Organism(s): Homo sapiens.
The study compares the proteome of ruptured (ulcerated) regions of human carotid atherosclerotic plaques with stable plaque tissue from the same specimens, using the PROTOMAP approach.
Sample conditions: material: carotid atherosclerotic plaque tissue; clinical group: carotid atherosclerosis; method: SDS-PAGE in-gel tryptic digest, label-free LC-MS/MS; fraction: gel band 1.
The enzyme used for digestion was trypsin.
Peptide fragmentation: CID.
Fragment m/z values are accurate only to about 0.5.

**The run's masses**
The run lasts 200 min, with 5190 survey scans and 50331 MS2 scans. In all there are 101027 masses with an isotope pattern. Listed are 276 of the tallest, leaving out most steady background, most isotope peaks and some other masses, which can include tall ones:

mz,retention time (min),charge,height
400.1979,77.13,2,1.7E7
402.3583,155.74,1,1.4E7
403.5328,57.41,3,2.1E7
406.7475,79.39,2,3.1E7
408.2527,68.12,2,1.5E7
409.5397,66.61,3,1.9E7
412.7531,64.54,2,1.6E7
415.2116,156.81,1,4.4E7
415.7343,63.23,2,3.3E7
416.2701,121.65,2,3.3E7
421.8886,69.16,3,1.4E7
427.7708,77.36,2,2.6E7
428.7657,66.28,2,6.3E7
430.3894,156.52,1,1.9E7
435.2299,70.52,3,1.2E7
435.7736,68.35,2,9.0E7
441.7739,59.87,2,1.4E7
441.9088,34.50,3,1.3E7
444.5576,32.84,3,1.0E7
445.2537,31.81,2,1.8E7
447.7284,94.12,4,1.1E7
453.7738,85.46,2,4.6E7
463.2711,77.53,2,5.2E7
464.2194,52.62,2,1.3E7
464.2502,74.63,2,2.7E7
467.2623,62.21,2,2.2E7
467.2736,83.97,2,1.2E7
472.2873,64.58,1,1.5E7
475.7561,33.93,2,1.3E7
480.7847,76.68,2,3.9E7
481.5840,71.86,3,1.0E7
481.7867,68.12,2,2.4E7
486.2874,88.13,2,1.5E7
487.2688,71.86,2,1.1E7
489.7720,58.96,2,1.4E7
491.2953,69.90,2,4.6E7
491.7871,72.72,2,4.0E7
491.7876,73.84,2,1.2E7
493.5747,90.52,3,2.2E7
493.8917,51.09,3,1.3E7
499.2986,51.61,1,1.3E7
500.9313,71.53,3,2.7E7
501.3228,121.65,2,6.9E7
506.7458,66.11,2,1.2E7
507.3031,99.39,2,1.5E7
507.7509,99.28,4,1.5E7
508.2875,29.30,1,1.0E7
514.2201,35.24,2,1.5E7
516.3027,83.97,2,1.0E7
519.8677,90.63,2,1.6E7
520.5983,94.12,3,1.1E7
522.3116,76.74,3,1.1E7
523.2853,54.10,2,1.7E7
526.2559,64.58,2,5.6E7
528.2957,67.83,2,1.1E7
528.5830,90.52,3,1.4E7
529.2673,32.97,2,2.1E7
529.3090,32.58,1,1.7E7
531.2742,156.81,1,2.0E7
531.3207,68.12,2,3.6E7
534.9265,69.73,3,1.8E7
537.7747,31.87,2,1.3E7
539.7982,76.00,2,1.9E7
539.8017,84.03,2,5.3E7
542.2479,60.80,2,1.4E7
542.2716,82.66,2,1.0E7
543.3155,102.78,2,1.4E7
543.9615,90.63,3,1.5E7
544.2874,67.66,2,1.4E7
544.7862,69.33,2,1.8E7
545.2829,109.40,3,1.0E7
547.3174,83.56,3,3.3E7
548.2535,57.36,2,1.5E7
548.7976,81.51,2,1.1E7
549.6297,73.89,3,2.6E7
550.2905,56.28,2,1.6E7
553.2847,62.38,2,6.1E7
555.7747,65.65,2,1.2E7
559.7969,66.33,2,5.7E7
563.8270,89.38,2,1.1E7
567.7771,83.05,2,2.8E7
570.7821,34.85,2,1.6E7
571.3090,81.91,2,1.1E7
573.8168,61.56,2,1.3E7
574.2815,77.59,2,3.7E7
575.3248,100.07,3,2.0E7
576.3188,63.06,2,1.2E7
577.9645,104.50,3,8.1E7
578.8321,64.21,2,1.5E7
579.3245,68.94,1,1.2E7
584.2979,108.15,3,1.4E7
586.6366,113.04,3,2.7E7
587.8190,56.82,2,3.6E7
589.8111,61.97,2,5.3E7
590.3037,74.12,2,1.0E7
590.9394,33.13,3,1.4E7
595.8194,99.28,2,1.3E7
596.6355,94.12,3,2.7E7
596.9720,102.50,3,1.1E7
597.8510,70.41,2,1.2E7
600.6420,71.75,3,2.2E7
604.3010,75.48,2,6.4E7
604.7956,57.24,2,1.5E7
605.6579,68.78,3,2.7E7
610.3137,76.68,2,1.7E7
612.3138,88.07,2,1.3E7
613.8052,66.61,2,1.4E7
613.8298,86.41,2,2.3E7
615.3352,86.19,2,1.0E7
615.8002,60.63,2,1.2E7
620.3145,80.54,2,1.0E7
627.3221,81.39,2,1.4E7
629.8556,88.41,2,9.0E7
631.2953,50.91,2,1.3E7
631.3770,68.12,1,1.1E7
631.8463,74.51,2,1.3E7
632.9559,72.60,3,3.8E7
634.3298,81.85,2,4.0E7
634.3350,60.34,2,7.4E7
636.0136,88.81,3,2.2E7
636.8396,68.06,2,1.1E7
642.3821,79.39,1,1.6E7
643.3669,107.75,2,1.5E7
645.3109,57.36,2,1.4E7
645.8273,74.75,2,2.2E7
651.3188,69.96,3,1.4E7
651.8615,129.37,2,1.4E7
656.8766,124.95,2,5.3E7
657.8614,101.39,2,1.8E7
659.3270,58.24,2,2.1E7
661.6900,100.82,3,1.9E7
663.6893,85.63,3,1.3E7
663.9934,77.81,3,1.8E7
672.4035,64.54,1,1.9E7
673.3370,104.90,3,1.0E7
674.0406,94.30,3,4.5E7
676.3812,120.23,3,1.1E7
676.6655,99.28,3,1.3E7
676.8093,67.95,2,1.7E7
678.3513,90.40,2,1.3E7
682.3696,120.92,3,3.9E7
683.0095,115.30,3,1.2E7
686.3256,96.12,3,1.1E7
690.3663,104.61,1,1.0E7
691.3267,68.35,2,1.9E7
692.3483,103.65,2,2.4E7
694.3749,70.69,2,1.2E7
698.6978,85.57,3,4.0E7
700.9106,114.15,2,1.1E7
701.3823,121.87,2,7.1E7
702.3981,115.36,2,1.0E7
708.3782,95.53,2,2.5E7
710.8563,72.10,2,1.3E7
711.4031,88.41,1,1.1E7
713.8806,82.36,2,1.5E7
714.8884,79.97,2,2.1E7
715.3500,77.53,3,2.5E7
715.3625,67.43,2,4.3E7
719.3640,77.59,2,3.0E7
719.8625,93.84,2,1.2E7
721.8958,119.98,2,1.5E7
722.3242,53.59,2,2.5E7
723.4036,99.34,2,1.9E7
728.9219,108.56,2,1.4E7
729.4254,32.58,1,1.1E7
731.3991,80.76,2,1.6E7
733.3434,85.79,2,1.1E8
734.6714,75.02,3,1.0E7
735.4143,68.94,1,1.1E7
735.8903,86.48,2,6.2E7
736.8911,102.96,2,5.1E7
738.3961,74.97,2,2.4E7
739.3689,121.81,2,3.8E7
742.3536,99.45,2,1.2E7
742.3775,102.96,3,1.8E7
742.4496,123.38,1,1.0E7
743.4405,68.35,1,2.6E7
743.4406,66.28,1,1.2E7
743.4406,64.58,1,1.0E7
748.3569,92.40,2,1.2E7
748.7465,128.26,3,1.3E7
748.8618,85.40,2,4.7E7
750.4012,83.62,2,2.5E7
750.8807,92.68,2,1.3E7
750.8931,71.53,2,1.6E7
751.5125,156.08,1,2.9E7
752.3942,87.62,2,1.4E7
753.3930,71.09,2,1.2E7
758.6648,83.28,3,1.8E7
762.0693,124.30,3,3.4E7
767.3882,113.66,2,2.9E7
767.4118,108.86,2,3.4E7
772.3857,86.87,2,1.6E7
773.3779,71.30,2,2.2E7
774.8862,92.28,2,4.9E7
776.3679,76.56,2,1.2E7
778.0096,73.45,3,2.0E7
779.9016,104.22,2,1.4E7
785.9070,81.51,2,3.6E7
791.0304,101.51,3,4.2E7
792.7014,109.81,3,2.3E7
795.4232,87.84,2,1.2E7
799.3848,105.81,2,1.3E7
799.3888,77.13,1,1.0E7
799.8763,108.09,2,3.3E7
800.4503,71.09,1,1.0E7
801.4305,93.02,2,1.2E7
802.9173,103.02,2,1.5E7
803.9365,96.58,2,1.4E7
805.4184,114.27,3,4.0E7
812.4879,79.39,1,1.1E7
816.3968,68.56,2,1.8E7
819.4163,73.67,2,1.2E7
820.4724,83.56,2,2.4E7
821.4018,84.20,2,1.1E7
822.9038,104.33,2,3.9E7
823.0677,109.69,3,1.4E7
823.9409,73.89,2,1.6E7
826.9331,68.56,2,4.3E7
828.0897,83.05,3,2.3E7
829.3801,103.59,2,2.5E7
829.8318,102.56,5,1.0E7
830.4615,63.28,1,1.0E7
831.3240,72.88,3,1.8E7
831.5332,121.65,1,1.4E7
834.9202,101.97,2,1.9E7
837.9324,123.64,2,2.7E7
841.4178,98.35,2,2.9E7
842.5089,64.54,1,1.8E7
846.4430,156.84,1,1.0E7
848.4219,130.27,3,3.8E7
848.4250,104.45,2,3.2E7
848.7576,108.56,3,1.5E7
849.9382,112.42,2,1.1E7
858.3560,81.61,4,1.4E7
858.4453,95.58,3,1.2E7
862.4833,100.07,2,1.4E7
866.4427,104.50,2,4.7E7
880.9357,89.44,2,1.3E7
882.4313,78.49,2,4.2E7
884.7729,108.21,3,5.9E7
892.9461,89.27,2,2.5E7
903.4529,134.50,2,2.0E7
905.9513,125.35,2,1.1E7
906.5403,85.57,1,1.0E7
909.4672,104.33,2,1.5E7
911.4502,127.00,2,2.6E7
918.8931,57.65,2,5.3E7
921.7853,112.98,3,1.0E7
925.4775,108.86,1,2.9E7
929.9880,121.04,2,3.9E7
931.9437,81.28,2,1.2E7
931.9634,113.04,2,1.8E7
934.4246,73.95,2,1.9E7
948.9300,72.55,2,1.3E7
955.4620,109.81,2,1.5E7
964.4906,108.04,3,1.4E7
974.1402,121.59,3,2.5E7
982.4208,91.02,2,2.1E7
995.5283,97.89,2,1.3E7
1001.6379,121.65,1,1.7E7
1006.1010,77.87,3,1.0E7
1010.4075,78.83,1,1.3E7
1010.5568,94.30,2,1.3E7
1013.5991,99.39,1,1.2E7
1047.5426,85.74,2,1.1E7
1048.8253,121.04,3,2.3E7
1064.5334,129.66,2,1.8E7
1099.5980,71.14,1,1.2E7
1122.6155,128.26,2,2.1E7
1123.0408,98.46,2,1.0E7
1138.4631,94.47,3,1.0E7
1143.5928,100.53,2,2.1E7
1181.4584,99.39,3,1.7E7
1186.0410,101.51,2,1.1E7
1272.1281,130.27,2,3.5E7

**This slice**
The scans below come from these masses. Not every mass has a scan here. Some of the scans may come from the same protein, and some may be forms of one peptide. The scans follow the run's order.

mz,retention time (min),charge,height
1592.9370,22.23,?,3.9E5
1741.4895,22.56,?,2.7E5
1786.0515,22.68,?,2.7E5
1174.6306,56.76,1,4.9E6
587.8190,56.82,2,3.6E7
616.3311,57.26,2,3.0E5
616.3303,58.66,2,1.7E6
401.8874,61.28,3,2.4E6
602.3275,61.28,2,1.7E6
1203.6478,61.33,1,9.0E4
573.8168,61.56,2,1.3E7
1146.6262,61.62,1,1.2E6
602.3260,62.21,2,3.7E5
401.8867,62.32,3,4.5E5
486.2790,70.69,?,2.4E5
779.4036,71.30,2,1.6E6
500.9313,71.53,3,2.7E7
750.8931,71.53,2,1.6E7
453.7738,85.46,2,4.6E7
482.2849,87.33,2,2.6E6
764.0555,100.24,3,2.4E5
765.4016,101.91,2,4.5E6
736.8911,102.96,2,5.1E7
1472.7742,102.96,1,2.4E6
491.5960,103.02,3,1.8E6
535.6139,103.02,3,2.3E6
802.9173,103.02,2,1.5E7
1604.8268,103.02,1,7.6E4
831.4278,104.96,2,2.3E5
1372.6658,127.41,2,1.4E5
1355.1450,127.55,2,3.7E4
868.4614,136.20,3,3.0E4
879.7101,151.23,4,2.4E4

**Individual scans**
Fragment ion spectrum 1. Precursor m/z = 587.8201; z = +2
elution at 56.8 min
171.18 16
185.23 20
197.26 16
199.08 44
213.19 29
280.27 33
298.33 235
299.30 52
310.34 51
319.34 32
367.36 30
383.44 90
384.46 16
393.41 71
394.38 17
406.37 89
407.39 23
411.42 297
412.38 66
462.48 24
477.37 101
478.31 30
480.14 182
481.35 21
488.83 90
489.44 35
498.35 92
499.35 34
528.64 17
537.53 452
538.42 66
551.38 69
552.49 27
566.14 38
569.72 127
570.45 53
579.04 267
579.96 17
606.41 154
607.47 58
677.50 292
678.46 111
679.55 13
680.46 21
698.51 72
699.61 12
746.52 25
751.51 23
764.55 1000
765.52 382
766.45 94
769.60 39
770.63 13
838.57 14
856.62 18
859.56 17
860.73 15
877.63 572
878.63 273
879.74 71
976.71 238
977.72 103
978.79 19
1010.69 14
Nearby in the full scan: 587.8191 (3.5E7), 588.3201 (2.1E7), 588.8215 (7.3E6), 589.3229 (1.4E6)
Peaks accounted for: 764.55 (y8); 877.63 (y9); 537.53 (y11^2); 765.52 (y8 isotope); 411.42 (b4); 677.50 (y7); 878.63 (y9 isotope); 579.04 (parent-H2O^2); 976.71 (y10); 298.33 (b3); 480.14 (y10-H2O^2); 606.41 (y6); 678.46 (y7 isotope); 977.72 (y10 isotope); 477.37 (y5); 498.35 (b5); 488.83 (y10^2); 383.44 (a4); 406.37 (y4); 698.51 (b7); 393.41 (b4-H2O); 551.38 (b6-H2O); 412.38 (b4 isotope); 607.47 (y6 isotope); 769.60 (b8); 499.35 (b5 isotope); 280.27 (b3-H2O); 319.34 (y3); 478.31 (y5 isotope); 746.52 (y8-H2O); 407.39 (y4 isotope); 751.51 (b8-H2O); 680.46 (b7-H2O); 856.62 (b9); 394.38 (b4-H2O isotope); 859.56 (y9-H2O); 1010.69 (b11-H2O); 838.57 (b9-H2O); 770.63 (b8 isotope); 699.61 (b7 isotope)
ID: TPVLSAEASTAK
Est. probability: 0.99
Source protein: Tenascin (TNC, P24821)

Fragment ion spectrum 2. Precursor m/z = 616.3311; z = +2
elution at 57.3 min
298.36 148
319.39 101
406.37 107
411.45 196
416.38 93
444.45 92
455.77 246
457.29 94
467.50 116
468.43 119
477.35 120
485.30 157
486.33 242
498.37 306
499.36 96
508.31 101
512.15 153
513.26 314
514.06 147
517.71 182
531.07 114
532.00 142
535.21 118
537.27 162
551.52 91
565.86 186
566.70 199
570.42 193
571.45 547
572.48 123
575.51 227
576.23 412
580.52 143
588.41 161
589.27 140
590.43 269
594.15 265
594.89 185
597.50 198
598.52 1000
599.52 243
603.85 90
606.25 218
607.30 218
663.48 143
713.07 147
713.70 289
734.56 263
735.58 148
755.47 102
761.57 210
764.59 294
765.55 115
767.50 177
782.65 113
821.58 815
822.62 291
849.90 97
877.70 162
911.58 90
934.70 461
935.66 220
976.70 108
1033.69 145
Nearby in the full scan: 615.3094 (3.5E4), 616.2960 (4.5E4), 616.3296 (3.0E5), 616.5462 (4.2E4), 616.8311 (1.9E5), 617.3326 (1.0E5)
Compared with scan 1, the neutral mass is about 57.02 Da heavier. Shared peaks include that scan's b3, b4, b5, y3, y4 and y5. Moved by the same mass: scan 1's b7 to 755.47, y6 to 663.48, y7 to 734.56, y8 to 821.58, y9 to 934.70.
Peaks accounted for: 821.58 (y8); 934.70 (y9); 498.37 (b5); 822.62 (y8 isotope); 734.56 (y7); 935.66 (y9 isotope); 411.45 (b4); 298.36 (b3); 735.58 (y7 isotope); 1033.69 (y10); 663.48 (y6); 477.35 (y5); 406.37 (y4); 755.47 (b7); 319.39 (y3); 499.36 (b5 isotope); 551.52 (b6-H2O)
ID: TPVLSAE(cam)ASTAK
Est. probability: 0.75
Source protein: Tenascin (TNC, P24821), if the peptide is right

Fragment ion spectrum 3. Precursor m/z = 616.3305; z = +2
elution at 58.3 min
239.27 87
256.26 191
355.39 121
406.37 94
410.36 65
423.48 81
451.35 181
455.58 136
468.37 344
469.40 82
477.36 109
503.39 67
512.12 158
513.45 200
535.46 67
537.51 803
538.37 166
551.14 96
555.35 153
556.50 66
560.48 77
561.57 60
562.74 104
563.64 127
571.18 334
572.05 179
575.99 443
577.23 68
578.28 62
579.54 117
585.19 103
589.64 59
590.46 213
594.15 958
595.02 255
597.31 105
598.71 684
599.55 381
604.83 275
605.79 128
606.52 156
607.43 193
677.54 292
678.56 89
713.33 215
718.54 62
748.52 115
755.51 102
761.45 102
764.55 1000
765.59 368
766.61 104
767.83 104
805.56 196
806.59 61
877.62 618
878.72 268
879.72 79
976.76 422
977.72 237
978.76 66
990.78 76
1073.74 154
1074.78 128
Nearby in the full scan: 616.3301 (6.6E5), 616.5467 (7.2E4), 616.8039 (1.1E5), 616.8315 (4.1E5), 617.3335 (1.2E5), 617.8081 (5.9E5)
Relative to scan 1, the neutral mass is about 57.02 Da heavier. Recurring here: scan 1's y4, y5, y6, y7, y8, y9 and y10. Shifted by that mass: scan 1's b3 to 355.39, b4 to 468.37, b5 to 555.35, b7 to 755.51.
Peaks accounted for: 764.55 (y8); 537.51 (y11^2 or b5-H2O); 877.62 (y9); 976.76 (y10); 765.59 (y8 isotope); 468.37 (b4); 677.54 (y7); 878.72 (y9 isotope); 977.72 (y10 isotope); 607.43 (parent-H2O^2); 256.26 (b2); 606.52 (y6); 1073.74 (y11); 555.35 (b5); 1074.78 (y11 isotope); 355.39 (b3); 477.36 (y5); 755.51 (b7); 406.37 (y4); 678.56 (y7 isotope); 469.40 (b4 isotope); 556.50 (b5 isotope)
ID: (cam)-TPVLSAEASTAK
Est. probability: 0.60
Source protein: Tenascin (TNC, P24821), if the peptide is right

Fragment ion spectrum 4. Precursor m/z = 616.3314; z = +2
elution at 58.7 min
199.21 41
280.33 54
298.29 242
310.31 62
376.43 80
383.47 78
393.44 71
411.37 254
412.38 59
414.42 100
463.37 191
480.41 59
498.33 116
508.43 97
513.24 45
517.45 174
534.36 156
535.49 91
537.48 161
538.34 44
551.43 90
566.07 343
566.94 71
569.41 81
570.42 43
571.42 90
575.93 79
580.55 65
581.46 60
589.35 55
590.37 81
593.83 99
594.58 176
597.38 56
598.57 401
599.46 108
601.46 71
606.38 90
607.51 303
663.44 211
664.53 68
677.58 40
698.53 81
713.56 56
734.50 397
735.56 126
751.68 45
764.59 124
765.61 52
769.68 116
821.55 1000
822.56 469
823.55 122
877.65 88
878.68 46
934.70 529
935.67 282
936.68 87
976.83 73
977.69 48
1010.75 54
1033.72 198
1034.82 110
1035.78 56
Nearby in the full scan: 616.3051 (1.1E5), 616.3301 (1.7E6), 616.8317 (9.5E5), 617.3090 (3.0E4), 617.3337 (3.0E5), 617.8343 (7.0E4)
Peaks accounted for: -
ID: no confident match

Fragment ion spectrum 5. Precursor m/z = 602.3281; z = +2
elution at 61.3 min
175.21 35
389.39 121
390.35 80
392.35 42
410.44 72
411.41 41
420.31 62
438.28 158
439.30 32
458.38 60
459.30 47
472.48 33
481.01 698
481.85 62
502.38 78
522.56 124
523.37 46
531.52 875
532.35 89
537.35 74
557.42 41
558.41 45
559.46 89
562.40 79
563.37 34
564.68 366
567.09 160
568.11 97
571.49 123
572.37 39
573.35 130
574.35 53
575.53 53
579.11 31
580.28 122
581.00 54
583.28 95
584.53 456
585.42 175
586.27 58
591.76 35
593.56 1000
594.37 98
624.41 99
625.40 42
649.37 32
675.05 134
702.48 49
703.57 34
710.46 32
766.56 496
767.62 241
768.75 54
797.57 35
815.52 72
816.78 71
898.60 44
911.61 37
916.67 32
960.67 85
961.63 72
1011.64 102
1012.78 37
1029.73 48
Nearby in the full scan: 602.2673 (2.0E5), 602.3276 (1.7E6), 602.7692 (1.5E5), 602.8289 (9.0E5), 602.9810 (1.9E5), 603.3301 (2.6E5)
Peaks accounted for: 593.56 (parent-H2O^2); 531.52 (y8^2); 481.01 (y7^2); 766.56 (y6); 767.62 (y6 isotope); 567.09 (y9^2); 438.28 (b4); 573.35 (a5); 522.56 (y8-H2O^2); 389.39 (y3); 1011.64 (b9-H2O); 583.28 (b5-H2O); 960.67 (y7); 502.38 (y4); 410.44 (a4); 815.52 (b7); 420.31 (b4-H2O); 702.48 (b6); 1029.73 (b9); 898.60 (b8-H2O); 1012.78 (b9-H2O isotope); 175.21 (y1); 797.57 (b7-H2O); 439.30 (b4 isotope); 916.67 (b8)
ID: AATH(cam)YTITIR
Est. probability: 0.90
Source protein: Tenascin (TNC, P24821)

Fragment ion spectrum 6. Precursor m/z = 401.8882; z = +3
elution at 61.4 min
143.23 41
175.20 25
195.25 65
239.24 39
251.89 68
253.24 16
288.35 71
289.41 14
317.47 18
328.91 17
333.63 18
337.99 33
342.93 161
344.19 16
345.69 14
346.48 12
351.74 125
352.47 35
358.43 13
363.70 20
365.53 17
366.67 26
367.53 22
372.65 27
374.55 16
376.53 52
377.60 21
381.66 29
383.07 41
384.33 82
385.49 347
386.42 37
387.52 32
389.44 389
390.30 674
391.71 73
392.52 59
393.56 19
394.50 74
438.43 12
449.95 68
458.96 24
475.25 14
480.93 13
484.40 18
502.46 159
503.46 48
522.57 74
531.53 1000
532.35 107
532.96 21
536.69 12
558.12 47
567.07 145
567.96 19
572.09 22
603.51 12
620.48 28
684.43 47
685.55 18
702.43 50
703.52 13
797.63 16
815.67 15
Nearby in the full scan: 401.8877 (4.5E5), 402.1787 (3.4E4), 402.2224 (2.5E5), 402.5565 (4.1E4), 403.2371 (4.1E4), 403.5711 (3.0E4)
Same neutral mass as scan 5, at another charge and at about the same time. Recurring here: scan 5's b6, y1, y3, y4, y8^2 and y9^2.
Peaks accounted for: 531.53 (y8^2); 389.44 (y3); 342.93 (b6-H2O^2); 502.46 (y4); 567.07 (y9^2); 351.74 (b6^2); 288.35 (y2); 251.89 (y4^2); 195.25 (y3^2); 702.43 (b6); 503.46 (y4 isotope); 684.43 (b6-H2O); 143.23 (b2); 175.20 (y1); 458.96 (b8^2); 685.55 (b6-H2O isotope); 703.52 (b6 isotope); 603.51 (y5)
ID: AATH(cam)YTITIR
Est. probability: 0.75
Source protein: Tenascin (TNC, P24821), if the peptide is right

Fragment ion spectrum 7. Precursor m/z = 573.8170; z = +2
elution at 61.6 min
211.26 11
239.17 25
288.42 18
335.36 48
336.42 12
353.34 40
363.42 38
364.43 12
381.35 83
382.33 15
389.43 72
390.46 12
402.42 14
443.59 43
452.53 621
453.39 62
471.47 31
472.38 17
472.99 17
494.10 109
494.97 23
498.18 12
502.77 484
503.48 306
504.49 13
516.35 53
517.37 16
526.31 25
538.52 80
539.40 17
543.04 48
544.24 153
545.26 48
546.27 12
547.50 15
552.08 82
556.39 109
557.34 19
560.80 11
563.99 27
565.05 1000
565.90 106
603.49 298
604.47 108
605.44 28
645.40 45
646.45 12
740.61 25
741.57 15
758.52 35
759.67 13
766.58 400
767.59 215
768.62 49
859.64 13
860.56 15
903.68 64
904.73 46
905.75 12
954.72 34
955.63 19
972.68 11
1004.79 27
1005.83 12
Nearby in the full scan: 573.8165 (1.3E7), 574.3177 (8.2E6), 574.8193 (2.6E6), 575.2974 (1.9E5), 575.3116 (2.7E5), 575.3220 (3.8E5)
Against scan 5, the neutral mass is about 57.02 Da lighter. Shared peaks include scan 5's y3 and y6. Shifted by that mass, divided by the ion's charge: that scan's b4 to 381.35, b6 to 645.40, b7 to 758.52, y7 to 903.68, y7^2 to 452.53.
Peaks accounted for: 565.05 (parent-H2O^2); 452.53 (y7^2); 502.77 (y8^2); 766.58 (y6); 603.49 (y5); 767.59 (y6 isotope); 544.24 (b5); 494.10 (y8-H2O^2); 604.47 (y5 isotope); 381.35 (b4); 538.52 (y9^2); 389.43 (y3); 903.68 (y7); 516.35 (a5); 545.26 (b5 isotope); 904.73 (y7 isotope); 645.40 (b6); 353.34 (a4); 363.42 (b4-H2O); 758.52 (b7); 954.72 (b9-H2O); 1004.79 (y8); 740.61 (b7-H2O); 526.31 (b5-H2O); 955.63 (b9-H2O isotope); 741.57 (b7-H2O isotope); 382.33 (b4 isotope); 759.67 (b7 isotope); 646.45 (b6 isotope); 364.43 (b4-H2O isotope); 1005.83 (y8 isotope); 390.46 (y3 isotope)
ID: AATHYTITIR
Est. probability: 0.99
Source protein: Tenascin (TNC, P24821)

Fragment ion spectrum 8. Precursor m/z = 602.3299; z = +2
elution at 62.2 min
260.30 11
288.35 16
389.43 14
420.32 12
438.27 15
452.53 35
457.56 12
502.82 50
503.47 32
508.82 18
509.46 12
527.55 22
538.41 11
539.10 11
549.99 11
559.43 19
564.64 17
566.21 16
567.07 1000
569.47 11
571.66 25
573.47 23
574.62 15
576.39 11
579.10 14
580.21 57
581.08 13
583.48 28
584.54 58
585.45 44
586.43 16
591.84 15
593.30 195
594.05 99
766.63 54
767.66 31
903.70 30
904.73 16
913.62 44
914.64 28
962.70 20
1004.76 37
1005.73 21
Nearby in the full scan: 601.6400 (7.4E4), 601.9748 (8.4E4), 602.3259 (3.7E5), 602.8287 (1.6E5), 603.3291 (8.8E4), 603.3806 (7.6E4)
Relative to scan 7, the neutral mass is about 57.03 Da heavier. The peaks in common include that scan's y6, y7, y7^2 and y8.
Peaks accounted for: 593.30 (parent-H2O^2); 766.63 (y6); 1004.76 (y8); 452.53 (y7^2); 767.66 (y6 isotope); 903.70 (y7); 583.48 (b5-H2O); 573.47 (a5); 1005.73 (y8 isotope); 904.73 (y7 isotope)
ID: (cam)-AATHYTITIR
Est. probability: 0.70
Source protein: Tenascin (TNC, P24821), if the peptide is right

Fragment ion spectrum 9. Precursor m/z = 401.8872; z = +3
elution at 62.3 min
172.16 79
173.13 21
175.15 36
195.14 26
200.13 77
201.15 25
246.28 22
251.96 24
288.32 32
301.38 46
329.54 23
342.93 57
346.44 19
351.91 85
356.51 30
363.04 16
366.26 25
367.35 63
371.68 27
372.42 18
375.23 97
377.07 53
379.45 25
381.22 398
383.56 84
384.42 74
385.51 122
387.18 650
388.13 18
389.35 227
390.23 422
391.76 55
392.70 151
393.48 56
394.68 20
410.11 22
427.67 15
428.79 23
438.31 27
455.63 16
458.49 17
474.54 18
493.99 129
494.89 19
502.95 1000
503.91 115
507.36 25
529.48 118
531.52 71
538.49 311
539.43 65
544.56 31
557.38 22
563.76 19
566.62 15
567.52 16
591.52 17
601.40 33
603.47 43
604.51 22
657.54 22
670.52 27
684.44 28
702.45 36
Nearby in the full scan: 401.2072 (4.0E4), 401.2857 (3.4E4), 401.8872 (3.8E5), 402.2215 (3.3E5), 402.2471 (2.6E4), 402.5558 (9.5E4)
Same neutral mass as scan 5, in a different charge state. A modification may sit on another residue here, which would move the fragments between the two sites. Recurring here: that scan's b4, b6, y1 and y3.
Peaks accounted for: 502.95 (y8^2); 538.49 (y9^2); 389.35 (y3); 493.99 (y8-H2O^2); 529.48 (y9-H2O^2); 351.91 (b6^2); 383.56 (y6^2); 172.16 (a2); 200.13 (b2); 603.47 (y5); 175.15 (y1); 702.45 (b6); 601.40 (b5); 288.32 (y2); 438.31 (b4); 604.51 (y5 isotope)
ID: (cam)-AATHYTITIR
Est. probability: 0.65
Source protein: Tenascin (TNC, P24821), if the peptide is right

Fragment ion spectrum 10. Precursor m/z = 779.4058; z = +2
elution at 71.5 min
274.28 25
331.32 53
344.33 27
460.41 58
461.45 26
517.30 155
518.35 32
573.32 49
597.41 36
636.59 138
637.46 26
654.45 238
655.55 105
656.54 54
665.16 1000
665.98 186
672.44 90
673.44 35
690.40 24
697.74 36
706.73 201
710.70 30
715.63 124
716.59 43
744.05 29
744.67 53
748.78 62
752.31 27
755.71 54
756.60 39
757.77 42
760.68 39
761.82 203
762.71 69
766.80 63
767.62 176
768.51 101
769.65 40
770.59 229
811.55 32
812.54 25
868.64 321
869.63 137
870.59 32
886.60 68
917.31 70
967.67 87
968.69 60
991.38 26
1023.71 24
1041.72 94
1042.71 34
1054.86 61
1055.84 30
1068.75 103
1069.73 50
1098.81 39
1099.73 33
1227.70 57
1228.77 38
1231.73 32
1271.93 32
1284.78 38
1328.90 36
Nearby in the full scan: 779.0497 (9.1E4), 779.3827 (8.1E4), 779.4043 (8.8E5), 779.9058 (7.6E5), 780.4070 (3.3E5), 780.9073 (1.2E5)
Peaks accounted for: 665.16 (y11^2); 868.64 (y7); 654.45 (y5); 770.59 (parent-H2O^2); 706.73 (y12-H2O^2); 767.62 (y6); 517.30 (y4); 869.63 (y7 isotope); 715.63 (y12^2); 655.55 (y5 isotope); 1068.75 (y9); 768.51 (y6 isotope); 1041.72 (b10); 672.44 (b7-H2O); 967.67 (y8); 886.60 (b9-H2O); 968.69 (y8 isotope); 460.41 (y3); 1069.73 (y9 isotope); 573.32 (b6-H2O); 1098.81 (b11); 1284.78 (b12); 1328.90 (y11); 673.44 (b7-H2O isotope); 1042.71 (b10 isotope); 1099.73 (b11 isotope); 1231.73 (y10); 518.35 (y4 isotope); 744.05 (y13^2); 274.28 (y2); 1023.71 (b10-H2O); 690.40 (b7)
ID: AGTPYTVTLHGE(cam)VR
Est. probability: 0.65
Source protein: Tenascin (TNC, P24821), if the peptide is right

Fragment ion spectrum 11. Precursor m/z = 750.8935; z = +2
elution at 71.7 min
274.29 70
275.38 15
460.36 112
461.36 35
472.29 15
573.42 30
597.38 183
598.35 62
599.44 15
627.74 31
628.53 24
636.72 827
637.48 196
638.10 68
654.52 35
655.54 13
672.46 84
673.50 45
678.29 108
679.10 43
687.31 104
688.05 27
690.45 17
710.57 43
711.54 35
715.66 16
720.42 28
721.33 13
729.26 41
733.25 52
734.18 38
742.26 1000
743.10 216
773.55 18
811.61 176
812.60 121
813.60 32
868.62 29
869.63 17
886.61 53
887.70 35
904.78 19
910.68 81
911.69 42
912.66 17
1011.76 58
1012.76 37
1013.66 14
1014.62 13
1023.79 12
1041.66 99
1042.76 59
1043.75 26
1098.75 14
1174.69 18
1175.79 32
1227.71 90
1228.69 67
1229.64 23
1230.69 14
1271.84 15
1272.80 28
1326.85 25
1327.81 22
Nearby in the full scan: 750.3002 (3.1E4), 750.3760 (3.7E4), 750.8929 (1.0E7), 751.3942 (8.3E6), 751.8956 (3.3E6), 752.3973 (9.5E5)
Peaks accounted for: 742.26 (parent-H2O^2); 636.72 (y11^2); 597.38 (y5); 811.61 (y7); 460.36 (y4); 687.31 (y12^2); 1041.66 (b10); 1227.71 (b12); 672.46 (b7-H2O); 910.68 (y8); 274.29 (y2); 1228.69 (b12 isotope); 598.35 (y5 isotope); 1042.76 (b10 isotope); 1011.76 (y9); 886.61 (b9-H2O); 673.50 (b7-H2O isotope); 710.57 (y6); 911.69 (y8 isotope); 1012.76 (y9 isotope); 461.36 (y4 isotope); 887.70 (b9-H2O isotope); 573.42 (b6-H2O); 1326.85 (b13); 1327.81 (b13 isotope); 690.45 (b7); 472.29 (b5-H2O)
ID: AGTPYTVTLHGEVR
Est. probability: 0.99
Source protein: Tenascin (TNC, P24821)

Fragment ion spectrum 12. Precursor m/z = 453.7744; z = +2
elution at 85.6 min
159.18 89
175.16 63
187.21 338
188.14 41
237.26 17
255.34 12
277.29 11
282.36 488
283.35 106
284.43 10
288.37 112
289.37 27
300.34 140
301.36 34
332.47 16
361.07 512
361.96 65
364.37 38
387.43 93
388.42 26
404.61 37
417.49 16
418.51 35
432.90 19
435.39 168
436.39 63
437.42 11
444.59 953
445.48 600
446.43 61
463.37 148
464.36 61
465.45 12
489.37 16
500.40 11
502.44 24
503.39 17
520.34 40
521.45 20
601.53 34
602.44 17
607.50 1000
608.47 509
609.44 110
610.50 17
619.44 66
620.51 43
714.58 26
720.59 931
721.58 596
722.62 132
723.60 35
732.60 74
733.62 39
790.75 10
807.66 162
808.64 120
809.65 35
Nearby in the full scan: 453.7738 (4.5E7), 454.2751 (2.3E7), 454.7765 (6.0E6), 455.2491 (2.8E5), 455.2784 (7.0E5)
Peaks accounted for: 607.50 (y5); 720.59 (y6); 361.07 (y6^2); 608.47 (y5 isotope); 282.36 (b3-H2O); 187.21 (b2); 435.39 (a4); 807.66 (y7); 463.37 (b4); 300.34 (b3); 288.37 (y2); 387.43 (y3); 159.18 (a2); 732.60 (b7); 619.44 (b6); 175.16 (y1); 464.36 (b4 isotope); 520.34 (b5); 733.62 (b7 isotope); 404.61 (y7^2); 601.53 (b6-H2O); 714.58 (b7-H2O); 388.42 (y3 isotope); 502.44 (b5-H2O); 602.44 (b6-H2O isotope)
ID: VSIYGVIR
Est. probability: 0.99
Source protein: Tenascin (TNC, P24821)

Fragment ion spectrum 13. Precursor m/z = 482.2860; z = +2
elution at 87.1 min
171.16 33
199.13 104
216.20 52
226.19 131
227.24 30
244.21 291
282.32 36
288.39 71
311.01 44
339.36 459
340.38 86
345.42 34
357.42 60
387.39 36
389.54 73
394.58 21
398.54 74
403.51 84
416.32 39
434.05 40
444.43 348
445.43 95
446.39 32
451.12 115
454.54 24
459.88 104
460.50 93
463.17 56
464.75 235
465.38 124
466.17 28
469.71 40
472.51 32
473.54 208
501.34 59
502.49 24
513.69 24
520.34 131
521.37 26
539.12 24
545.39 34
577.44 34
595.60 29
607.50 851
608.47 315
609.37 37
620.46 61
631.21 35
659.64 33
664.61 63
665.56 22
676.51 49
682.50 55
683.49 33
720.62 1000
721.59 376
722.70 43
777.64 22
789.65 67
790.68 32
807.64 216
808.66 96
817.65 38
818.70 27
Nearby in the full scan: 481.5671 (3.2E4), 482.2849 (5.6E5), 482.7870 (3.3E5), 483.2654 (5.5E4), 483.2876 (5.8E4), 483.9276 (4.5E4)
Compared with scan 12, this peptide measures about 57.02 Da heavier. Recurring here: scan 12's y2, y3, y5, y6 and y7. Moved by the same mass: that scan's b2 to 244.21, b3 to 357.42, b4 to 520.34, b5 to 577.44, b6 to 676.51.
Peaks accounted for: 720.62 (y6); 607.50 (y5); 339.36 (b3-H2O); 721.59 (y6 isotope); 444.43 (y4); 608.47 (y5 isotope); 244.21 (b2); 807.64 (y7); 473.54 (parent-H2O^2); 226.19 (b2-H2O); 520.34 (b4); 808.66 (y7 isotope); 445.43 (y4 isotope); 288.39 (y2); 357.42 (b3); 216.20 (a2); 676.51 (b6); 387.39 (y3); 577.44 (b5); 521.37 (b4 isotope)
ID: (cam)-VSIYGVIR
Est. probability: 0.85
Source protein: Tenascin (TNC, P24821)

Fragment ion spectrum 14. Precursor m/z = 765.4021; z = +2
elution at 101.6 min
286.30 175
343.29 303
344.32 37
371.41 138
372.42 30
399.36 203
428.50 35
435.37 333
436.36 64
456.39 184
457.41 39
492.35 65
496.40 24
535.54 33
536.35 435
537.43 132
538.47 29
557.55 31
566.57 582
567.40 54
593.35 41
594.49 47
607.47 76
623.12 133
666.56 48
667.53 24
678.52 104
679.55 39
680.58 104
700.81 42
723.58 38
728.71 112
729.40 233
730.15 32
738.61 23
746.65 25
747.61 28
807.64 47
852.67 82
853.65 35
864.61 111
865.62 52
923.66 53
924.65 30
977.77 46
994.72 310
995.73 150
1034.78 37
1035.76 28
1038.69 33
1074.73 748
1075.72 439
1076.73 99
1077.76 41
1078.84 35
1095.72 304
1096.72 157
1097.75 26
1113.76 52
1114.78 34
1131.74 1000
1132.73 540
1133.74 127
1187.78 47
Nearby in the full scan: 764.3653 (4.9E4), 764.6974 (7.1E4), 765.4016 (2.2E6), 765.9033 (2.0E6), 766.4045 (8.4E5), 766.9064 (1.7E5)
Peaks accounted for: 1131.74 (y10); 566.57 (y10^2); 1132.73 (y10 isotope); 536.35 (y4); 435.37 (y3); 994.72 (b10); 1095.72 (b11); 399.36 (b4); 286.30 (b3); 1096.72 (b11 isotope); 995.73 (b10 isotope); 371.41 (a4); 623.12 (y11^2); 537.43 (y4 isotope); 864.61 (y7); 680.58 (y12^2); 678.52 (y6); 852.67 (b8); 607.47 (y5); 436.36 (y3 isotope); 923.66 (b9); 865.62 (y7 isotope); 1113.76 (y10-H2O); 666.56 (b7); 679.55 (y6 isotope); 1034.78 (y9); 853.65 (b8 isotope); 535.54 (b6-H2O); 924.65 (b9 isotope); 1035.76 (y9 isotope); 496.40 (b5); 667.53 (b7 isotope)
ID: AVDIPGLE(cam)AATPYR
Est. probability: 0.70
Source protein: Tenascin (TNC, P24821), if the peptide is right

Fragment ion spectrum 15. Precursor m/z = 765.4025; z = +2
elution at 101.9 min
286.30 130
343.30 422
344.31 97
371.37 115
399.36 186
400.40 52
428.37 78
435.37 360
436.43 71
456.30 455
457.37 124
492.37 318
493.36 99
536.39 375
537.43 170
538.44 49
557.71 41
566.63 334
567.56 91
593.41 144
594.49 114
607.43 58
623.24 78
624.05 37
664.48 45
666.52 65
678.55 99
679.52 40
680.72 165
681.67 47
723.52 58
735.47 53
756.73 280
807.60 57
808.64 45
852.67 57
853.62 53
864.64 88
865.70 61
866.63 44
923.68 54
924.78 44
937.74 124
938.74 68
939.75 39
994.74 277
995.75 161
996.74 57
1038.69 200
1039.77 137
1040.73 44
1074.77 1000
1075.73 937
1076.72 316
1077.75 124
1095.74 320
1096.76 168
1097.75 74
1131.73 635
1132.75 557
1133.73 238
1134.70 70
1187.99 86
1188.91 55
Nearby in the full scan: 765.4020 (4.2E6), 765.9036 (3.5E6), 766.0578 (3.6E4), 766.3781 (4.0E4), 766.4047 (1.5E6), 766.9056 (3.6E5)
Peaks accounted for: 1074.77 (y10); 456.30 (b4); 343.30 (b3); 536.39 (y4); 435.37 (y3); 1095.74 (b11); 756.73 (parent-H2O^2); 994.74 (b10); 537.43 (y4 isotope); 1096.76 (b11 isotope); 995.75 (b10 isotope); 457.37 (b4 isotope); 678.55 (y6); 1187.99 (y11); 428.37 (a4); 436.43 (y3 isotope); 607.43 (y5); 723.52 (b7); 807.60 (y7); 852.67 (b8); 1188.91 (y11 isotope); 923.68 (b9); 679.52 (y6 isotope)
ID: (cam)-AVDIPGLEAATPYR
Est. probability: 0.50
Lower-ranked matches: AVD(cam)IPGLEAATPYR [0.20]
Source protein: Tenascin (TNC, P24821), if the peptide is right

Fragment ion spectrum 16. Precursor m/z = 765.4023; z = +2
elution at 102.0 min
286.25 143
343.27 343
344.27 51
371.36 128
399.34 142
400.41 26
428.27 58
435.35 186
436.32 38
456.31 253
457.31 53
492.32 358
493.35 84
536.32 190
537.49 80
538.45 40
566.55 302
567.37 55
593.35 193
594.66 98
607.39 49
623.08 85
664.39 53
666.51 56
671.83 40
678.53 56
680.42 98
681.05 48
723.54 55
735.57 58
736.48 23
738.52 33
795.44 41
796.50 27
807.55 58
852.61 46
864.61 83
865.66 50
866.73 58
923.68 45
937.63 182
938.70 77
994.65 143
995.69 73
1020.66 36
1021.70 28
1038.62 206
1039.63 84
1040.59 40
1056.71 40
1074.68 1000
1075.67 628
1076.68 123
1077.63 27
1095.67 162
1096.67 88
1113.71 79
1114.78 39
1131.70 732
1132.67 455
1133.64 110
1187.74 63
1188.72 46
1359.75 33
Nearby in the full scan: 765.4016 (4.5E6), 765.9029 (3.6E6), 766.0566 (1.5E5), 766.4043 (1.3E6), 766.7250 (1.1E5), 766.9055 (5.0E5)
Peaks accounted for: 1074.68 (y10); 1075.67 (y10 isotope); 343.27 (b3); 456.31 (b4); 593.35 (b6-NH3); 536.32 (y4); 435.35 (y3); 1095.67 (b11); 994.65 (b10); 680.42 (y12^2); 594.66 (y11^2); 1096.67 (b11 isotope); 537.49 (y4 isotope); 995.69 (b10 isotope); 1187.74 (y11); 807.55 (y7); 428.27 (a4); 678.53 (y6); 723.54 (b7); 457.31 (b4 isotope); 607.39 (y5); 852.61 (b8); 1188.72 (y11 isotope); 923.68 (b9); 1056.71 (y10-H2O); 436.32 (y3 isotope); 1359.75 (y12)
ID: AVD(cam)IPGLEAATPYR
Est. probability: 0.40
Lower-ranked matches: AVDIPGLE(cam)AATPYR [0.10]; (cam)-AVDIPGLEAATPYR [0.05]
Source protein: Tenascin (TNC, P24821), if the peptide is right

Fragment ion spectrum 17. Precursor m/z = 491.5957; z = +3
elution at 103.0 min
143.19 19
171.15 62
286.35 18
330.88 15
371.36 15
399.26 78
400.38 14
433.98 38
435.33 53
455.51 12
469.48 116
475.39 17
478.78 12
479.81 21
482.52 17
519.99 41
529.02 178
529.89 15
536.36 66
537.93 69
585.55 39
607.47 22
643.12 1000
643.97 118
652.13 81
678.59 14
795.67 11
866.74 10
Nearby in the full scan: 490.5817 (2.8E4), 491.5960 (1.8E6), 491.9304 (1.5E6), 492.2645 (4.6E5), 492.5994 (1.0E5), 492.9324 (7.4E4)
Peaks accounted for: 643.12 (y12-H2O^2); 529.02 (y10-H2O^2); 469.48 (b10^2); 652.13 (y12^2); 399.26 (b4); 537.93 (y10^2); 536.36 (y4); 171.15 (b2); 435.33 (y3); 519.99 (b11^2); 585.55 (y11-H2O^2); 433.98 (b9^2); 607.47 (y5); 400.38 (b4 isotope)
ID: AVDIPGLEAATPYR
Est. probability: 0.99
Source protein: Tenascin (TNC, P24821)

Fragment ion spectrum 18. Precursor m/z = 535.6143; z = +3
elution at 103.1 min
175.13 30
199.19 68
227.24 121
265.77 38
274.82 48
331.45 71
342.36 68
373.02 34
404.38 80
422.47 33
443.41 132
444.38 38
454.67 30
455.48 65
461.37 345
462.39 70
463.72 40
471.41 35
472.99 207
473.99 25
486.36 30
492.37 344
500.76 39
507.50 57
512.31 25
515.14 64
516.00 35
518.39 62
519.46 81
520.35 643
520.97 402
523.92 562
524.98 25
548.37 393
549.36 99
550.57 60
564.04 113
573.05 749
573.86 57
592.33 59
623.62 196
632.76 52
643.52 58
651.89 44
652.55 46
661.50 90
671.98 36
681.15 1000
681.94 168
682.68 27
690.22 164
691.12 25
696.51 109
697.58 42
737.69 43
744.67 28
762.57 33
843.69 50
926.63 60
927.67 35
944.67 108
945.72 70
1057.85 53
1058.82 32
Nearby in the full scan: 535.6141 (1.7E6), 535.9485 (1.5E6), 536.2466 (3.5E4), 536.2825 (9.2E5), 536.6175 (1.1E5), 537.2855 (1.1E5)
Peaks accounted for: 681.15 (y12-H2O^2); 573.05 (b10^2); 548.37 (y5); 461.37 (y4); 472.99 (b8^2); 623.62 (y11-H2O^2); 690.22 (y12^2); 443.41 (y4-H2O); 227.24 (b2); 564.04 (b10-H2O^2); 696.51 (b6); 944.67 (b8); 549.36 (y5 isotope); 661.50 (y6); 404.38 (y3); 945.72 (b8 isotope); 462.39 (y4 isotope); 342.36 (b3); 455.48 (y8^2); 926.63 (b8-H2O); 843.69 (b7); 697.58 (b6 isotope); 927.67 (b8-H2O isotope); 762.57 (y7)
ID: LLDPQEFTLSGTQR
Est. probability: 0.99
Source protein: Tenascin (TNC, P24821)

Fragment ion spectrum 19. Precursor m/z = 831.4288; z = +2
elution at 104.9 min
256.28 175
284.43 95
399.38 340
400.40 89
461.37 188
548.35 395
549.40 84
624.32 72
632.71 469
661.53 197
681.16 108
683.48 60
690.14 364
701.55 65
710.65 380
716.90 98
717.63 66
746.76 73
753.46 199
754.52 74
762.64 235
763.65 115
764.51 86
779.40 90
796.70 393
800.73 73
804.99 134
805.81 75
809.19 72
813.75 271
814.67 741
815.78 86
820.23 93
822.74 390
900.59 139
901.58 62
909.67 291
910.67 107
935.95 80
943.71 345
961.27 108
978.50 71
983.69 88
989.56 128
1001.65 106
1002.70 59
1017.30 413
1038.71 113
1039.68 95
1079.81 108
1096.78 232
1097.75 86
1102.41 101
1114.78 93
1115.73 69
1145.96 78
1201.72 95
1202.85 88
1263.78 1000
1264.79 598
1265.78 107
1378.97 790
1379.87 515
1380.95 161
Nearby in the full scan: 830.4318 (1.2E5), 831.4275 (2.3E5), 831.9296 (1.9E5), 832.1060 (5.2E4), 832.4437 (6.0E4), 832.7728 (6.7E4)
Compared with scan 18, the neutral mass is about 57.02 Da heavier. The peaks in common include scan 18's y4, y5, y6, y7 and y12^2. Moved by the same mass: scan 18's b2 to 284.43, b3 to 399.38, b6 to 753.46, b7 to 900.59, b8 to 1001.65.
Peaks accounted for: 1263.78 (y11); 1378.97 (y12); 1264.79 (y11 isotope); 1379.87 (y12 isotope); 632.71 (y11^2); 548.35 (y5); 822.74 (parent-H2O^2); 690.14 (y12^2); 399.38 (b3); 909.67 (y8); 762.64 (y7); 1096.78 (b9-H2O); 753.46 (b6); 661.53 (y6); 461.37 (y4); 256.28 (a2); 900.59 (b7); 763.65 (y7 isotope); 1038.71 (y9); 681.16 (y12-H2O^2); 910.67 (y8 isotope); 1001.65 (b8); 1201.72 (b10); 1039.68 (y9 isotope); 284.43 (b2); 1114.78 (b9); 400.40 (b3 isotope); 983.69 (b8-H2O); 1202.85 (b10 isotope); 1097.75 (b9-H2O isotope); 549.40 (y5 isotope); 754.52 (b6 isotope); 746.76 (y13^2); 624.32 (b5); 1115.73 (b9 isotope); 901.58 (b7 isotope); 1002.70 (b8 isotope)
ID: (cam)-LLDPQEFTLSGTQR
Est. probability: 0.80
Source protein: Tenascin (TNC, P24821), if the peptide is right

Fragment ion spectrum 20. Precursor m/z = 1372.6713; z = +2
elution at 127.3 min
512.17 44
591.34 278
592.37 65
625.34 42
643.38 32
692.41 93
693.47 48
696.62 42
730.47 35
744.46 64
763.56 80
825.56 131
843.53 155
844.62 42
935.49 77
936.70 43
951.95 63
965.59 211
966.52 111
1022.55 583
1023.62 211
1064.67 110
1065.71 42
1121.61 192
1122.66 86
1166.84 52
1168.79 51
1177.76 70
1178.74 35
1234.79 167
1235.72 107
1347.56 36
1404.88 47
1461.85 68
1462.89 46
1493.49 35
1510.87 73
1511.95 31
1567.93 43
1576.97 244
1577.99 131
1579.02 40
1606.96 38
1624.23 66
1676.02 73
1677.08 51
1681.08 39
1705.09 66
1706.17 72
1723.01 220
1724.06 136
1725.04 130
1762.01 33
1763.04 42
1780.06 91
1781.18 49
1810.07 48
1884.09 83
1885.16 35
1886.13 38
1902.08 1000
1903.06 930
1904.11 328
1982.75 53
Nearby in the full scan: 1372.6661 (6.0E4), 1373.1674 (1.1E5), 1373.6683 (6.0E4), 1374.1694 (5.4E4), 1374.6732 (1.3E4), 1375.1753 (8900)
Peaks accounted for: 1902.08 (y17); 1903.06 (y17 isotope); 1022.55 (y9); 591.34 (y5); 1576.97 (y14); 1723.01 (b16); 1023.62 (y9 isotope); 1121.61 (y10); 1234.79 (y11); 843.53 (b8); 1724.06 (b16 isotope); 825.56 (b8-H2O); 1577.99 (y14 isotope); 1235.72 (y11 isotope); 692.41 (y6); 1122.66 (y10 isotope); 1884.09 (y17-H2O); 763.56 (y7); 935.49 (y8); 1676.02 (y15); 1510.87 (b14); 1706.17 (b16-H2O isotope); 1461.85 (y13); 1705.09 (b16-H2O); 592.37 (y5 isotope); 1166.84 (y21^2); 1168.79 (b11); 1677.08 (y15 isotope); 1810.07 (b17); 693.47 (y6 isotope); 1462.89 (y13 isotope); 625.34 (b6-H2O); 844.62 (b8 isotope); 1606.96 (b15-NH3); 1885.16 (y17-H2O isotope); 643.38 (b6); 1511.95 (b14 isotope)
ID: AEIVTEAEPEVDNLLVSD(cam)ATPDGFR
Est. probability: 0.75
Source protein: Tenascin (TNC, P24821), if the peptide is right

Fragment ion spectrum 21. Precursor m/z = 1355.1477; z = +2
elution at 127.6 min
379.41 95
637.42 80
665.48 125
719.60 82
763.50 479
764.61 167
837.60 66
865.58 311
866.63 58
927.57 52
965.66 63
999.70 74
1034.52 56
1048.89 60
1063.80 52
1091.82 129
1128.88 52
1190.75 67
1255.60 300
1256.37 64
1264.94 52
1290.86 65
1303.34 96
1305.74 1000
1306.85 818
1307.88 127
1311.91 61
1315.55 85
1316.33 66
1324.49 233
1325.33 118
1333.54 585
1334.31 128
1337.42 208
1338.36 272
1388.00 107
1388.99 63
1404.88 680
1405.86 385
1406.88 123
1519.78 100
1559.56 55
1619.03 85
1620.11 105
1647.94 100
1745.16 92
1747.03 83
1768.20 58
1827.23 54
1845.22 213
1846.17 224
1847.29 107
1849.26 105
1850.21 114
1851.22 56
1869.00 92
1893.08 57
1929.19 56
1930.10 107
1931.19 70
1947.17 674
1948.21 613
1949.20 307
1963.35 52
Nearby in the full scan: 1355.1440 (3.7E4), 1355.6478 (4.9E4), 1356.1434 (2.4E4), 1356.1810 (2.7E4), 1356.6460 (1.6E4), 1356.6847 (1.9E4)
Peaks accounted for: -
ID: no confident match

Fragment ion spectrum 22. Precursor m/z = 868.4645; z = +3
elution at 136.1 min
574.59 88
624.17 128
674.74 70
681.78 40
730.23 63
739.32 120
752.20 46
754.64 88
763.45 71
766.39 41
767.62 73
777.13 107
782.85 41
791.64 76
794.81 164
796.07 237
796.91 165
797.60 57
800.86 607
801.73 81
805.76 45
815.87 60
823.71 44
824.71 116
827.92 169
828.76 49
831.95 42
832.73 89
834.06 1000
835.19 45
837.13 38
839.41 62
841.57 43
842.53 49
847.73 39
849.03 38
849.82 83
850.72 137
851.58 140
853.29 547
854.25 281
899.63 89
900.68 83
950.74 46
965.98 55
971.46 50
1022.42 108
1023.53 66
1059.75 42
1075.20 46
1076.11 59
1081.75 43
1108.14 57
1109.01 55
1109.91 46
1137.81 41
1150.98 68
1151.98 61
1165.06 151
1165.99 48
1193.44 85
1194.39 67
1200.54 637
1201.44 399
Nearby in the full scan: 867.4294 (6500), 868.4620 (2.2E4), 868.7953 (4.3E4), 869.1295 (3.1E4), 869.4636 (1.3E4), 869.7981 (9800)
Peaks accounted for: 1200.54 (b23^2); 800.86 (b23^3); 853.29 (b16^2); 1165.06 (b22^2); 624.17 (b12^2); 739.32 (b21^3 or b14^2); 1022.42 (b19^2); 777.13 (b22^3); 899.63 (y9); 574.59 (b11^2); 849.82 (y24^3); 1108.14 (b21^2)
ID: GHSTRPLAVEVVTEDLPQLGDLAVS
Est. probability: 0.60
Source protein: Tenascin (TNC, P24821), if the peptide is right

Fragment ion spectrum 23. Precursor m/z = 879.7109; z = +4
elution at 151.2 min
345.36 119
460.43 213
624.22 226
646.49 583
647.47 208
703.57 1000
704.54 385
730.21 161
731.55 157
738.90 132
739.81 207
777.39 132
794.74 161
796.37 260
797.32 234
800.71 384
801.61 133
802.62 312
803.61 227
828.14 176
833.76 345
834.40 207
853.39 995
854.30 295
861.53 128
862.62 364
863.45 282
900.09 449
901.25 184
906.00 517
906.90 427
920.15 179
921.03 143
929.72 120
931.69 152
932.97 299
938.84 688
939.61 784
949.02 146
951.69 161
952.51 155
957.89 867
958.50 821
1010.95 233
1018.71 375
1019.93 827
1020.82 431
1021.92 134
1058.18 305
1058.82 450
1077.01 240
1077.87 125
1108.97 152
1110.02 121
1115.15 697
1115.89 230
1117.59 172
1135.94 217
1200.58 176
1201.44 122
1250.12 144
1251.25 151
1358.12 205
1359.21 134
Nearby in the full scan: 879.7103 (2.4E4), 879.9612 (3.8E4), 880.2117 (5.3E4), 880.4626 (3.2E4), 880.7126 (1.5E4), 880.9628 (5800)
Peaks accounted for: 703.57 (y6); 853.39 (b16^2); 957.89 (b28^3); 1019.93 (b29^3); 938.84 (b27^3); 646.49 (y5); 704.54 (y6 isotope); 800.71 (b23^3); 1018.71 (y9); 833.76 (b24^3); 802.62 (y7); 1058.18 (b30^3); 624.22 (b12^2); 1135.94 (y21^2); 460.43 (y4); 647.47 (y5 isotope); 1358.12 (b26^2); 1200.58 (b23^2); 1117.59 (y10); 731.55 (b7-H2O); 931.69 (y8); 1250.12 (b24^2); 345.36 (y3)
ID: GHSTRPLAVEVVTEDLPQLGDLAVSEVGWDGLR
Est. probability: 0.90
Source protein: Tenascin (TNC, P24821)

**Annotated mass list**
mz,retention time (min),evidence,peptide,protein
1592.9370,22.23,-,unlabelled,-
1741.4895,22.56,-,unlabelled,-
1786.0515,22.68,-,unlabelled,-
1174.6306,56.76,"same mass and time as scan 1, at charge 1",TPVLSAEASTAK,TNC
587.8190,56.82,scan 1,TPVLSAEASTAK,TNC
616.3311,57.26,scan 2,TPVLSAE(cam)ASTAK (uncertain),"TNC, if the peptide is right"
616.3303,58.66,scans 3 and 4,(cam)-TPVLSAEASTAK (uncertain),"TNC, if the peptide is right"
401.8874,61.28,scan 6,AATH(cam)YTITIR (uncertain),"TNC, if the peptide is right"
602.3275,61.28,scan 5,AATH(cam)YTITIR,TNC
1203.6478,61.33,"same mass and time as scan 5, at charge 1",AATH(cam)YTITIR,TNC
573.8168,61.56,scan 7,AATHYTITIR,TNC
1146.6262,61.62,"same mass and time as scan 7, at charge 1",AATHYTITIR,TNC
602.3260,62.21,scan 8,(cam)-AATHYTITIR (uncertain),"TNC, if the peptide is right"
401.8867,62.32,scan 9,(cam)-AATHYTITIR (uncertain),"TNC, if the peptide is right"
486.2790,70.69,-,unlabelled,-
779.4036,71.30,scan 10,AGTPYTVTLHGE(cam)VR (uncertain),"TNC, if the peptide is right"
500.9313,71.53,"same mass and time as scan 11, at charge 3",AGTPYTVTLHGEVR,TNC
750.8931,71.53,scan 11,AGTPYTVTLHGEVR,TNC
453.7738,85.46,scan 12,VSIYGVIR,TNC
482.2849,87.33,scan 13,(cam)-VSIYGVIR,TNC
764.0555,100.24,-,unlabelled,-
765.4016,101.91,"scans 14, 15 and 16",AVDIPGLE(cam)AATPYR (uncertain),"TNC, if the peptide is right"
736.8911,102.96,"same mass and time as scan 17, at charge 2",AVDIPGLEAATPYR,TNC
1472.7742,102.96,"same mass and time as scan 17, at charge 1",AVDIPGLEAATPYR,TNC
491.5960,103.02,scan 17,AVDIPGLEAATPYR,TNC
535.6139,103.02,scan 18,LLDPQEFTLSGTQR,TNC
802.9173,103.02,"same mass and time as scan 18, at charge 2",LLDPQEFTLSGTQR,TNC
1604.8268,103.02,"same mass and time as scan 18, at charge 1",LLDPQEFTLSGTQR,TNC
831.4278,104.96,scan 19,(cam)-LLDPQEFTLSGTQR (uncertain),"TNC, if the peptide is right"
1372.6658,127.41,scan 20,AEIVTEAEPEVDNLLVSD(cam)ATPDGFR (uncertain),"TNC, if the peptide is right"
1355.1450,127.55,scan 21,unlabelled,-
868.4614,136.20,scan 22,GHSTRPLAVEVVTEDLPQLGDLAVS (uncertain),"TNC, if the peptide is right"
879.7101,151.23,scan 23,GHSTRPLAVEVVTEDLPQLGDLAVSEVGWDGLR,TNC

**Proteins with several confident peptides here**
- Scans 1, 5, 7, 11, 12, 13, 17, 18 and 23: 7 peptides of Tenascin (TNC, P24821). These scans cover residues 1227-1236, 1318-1364, 1401-1422, 1426-1437 and 1569-1582 of its 2201 residues. Scans 2, 3, 6, 8, 9, 10, 14, 15, 16, 19, 20 and 22 may belong here too.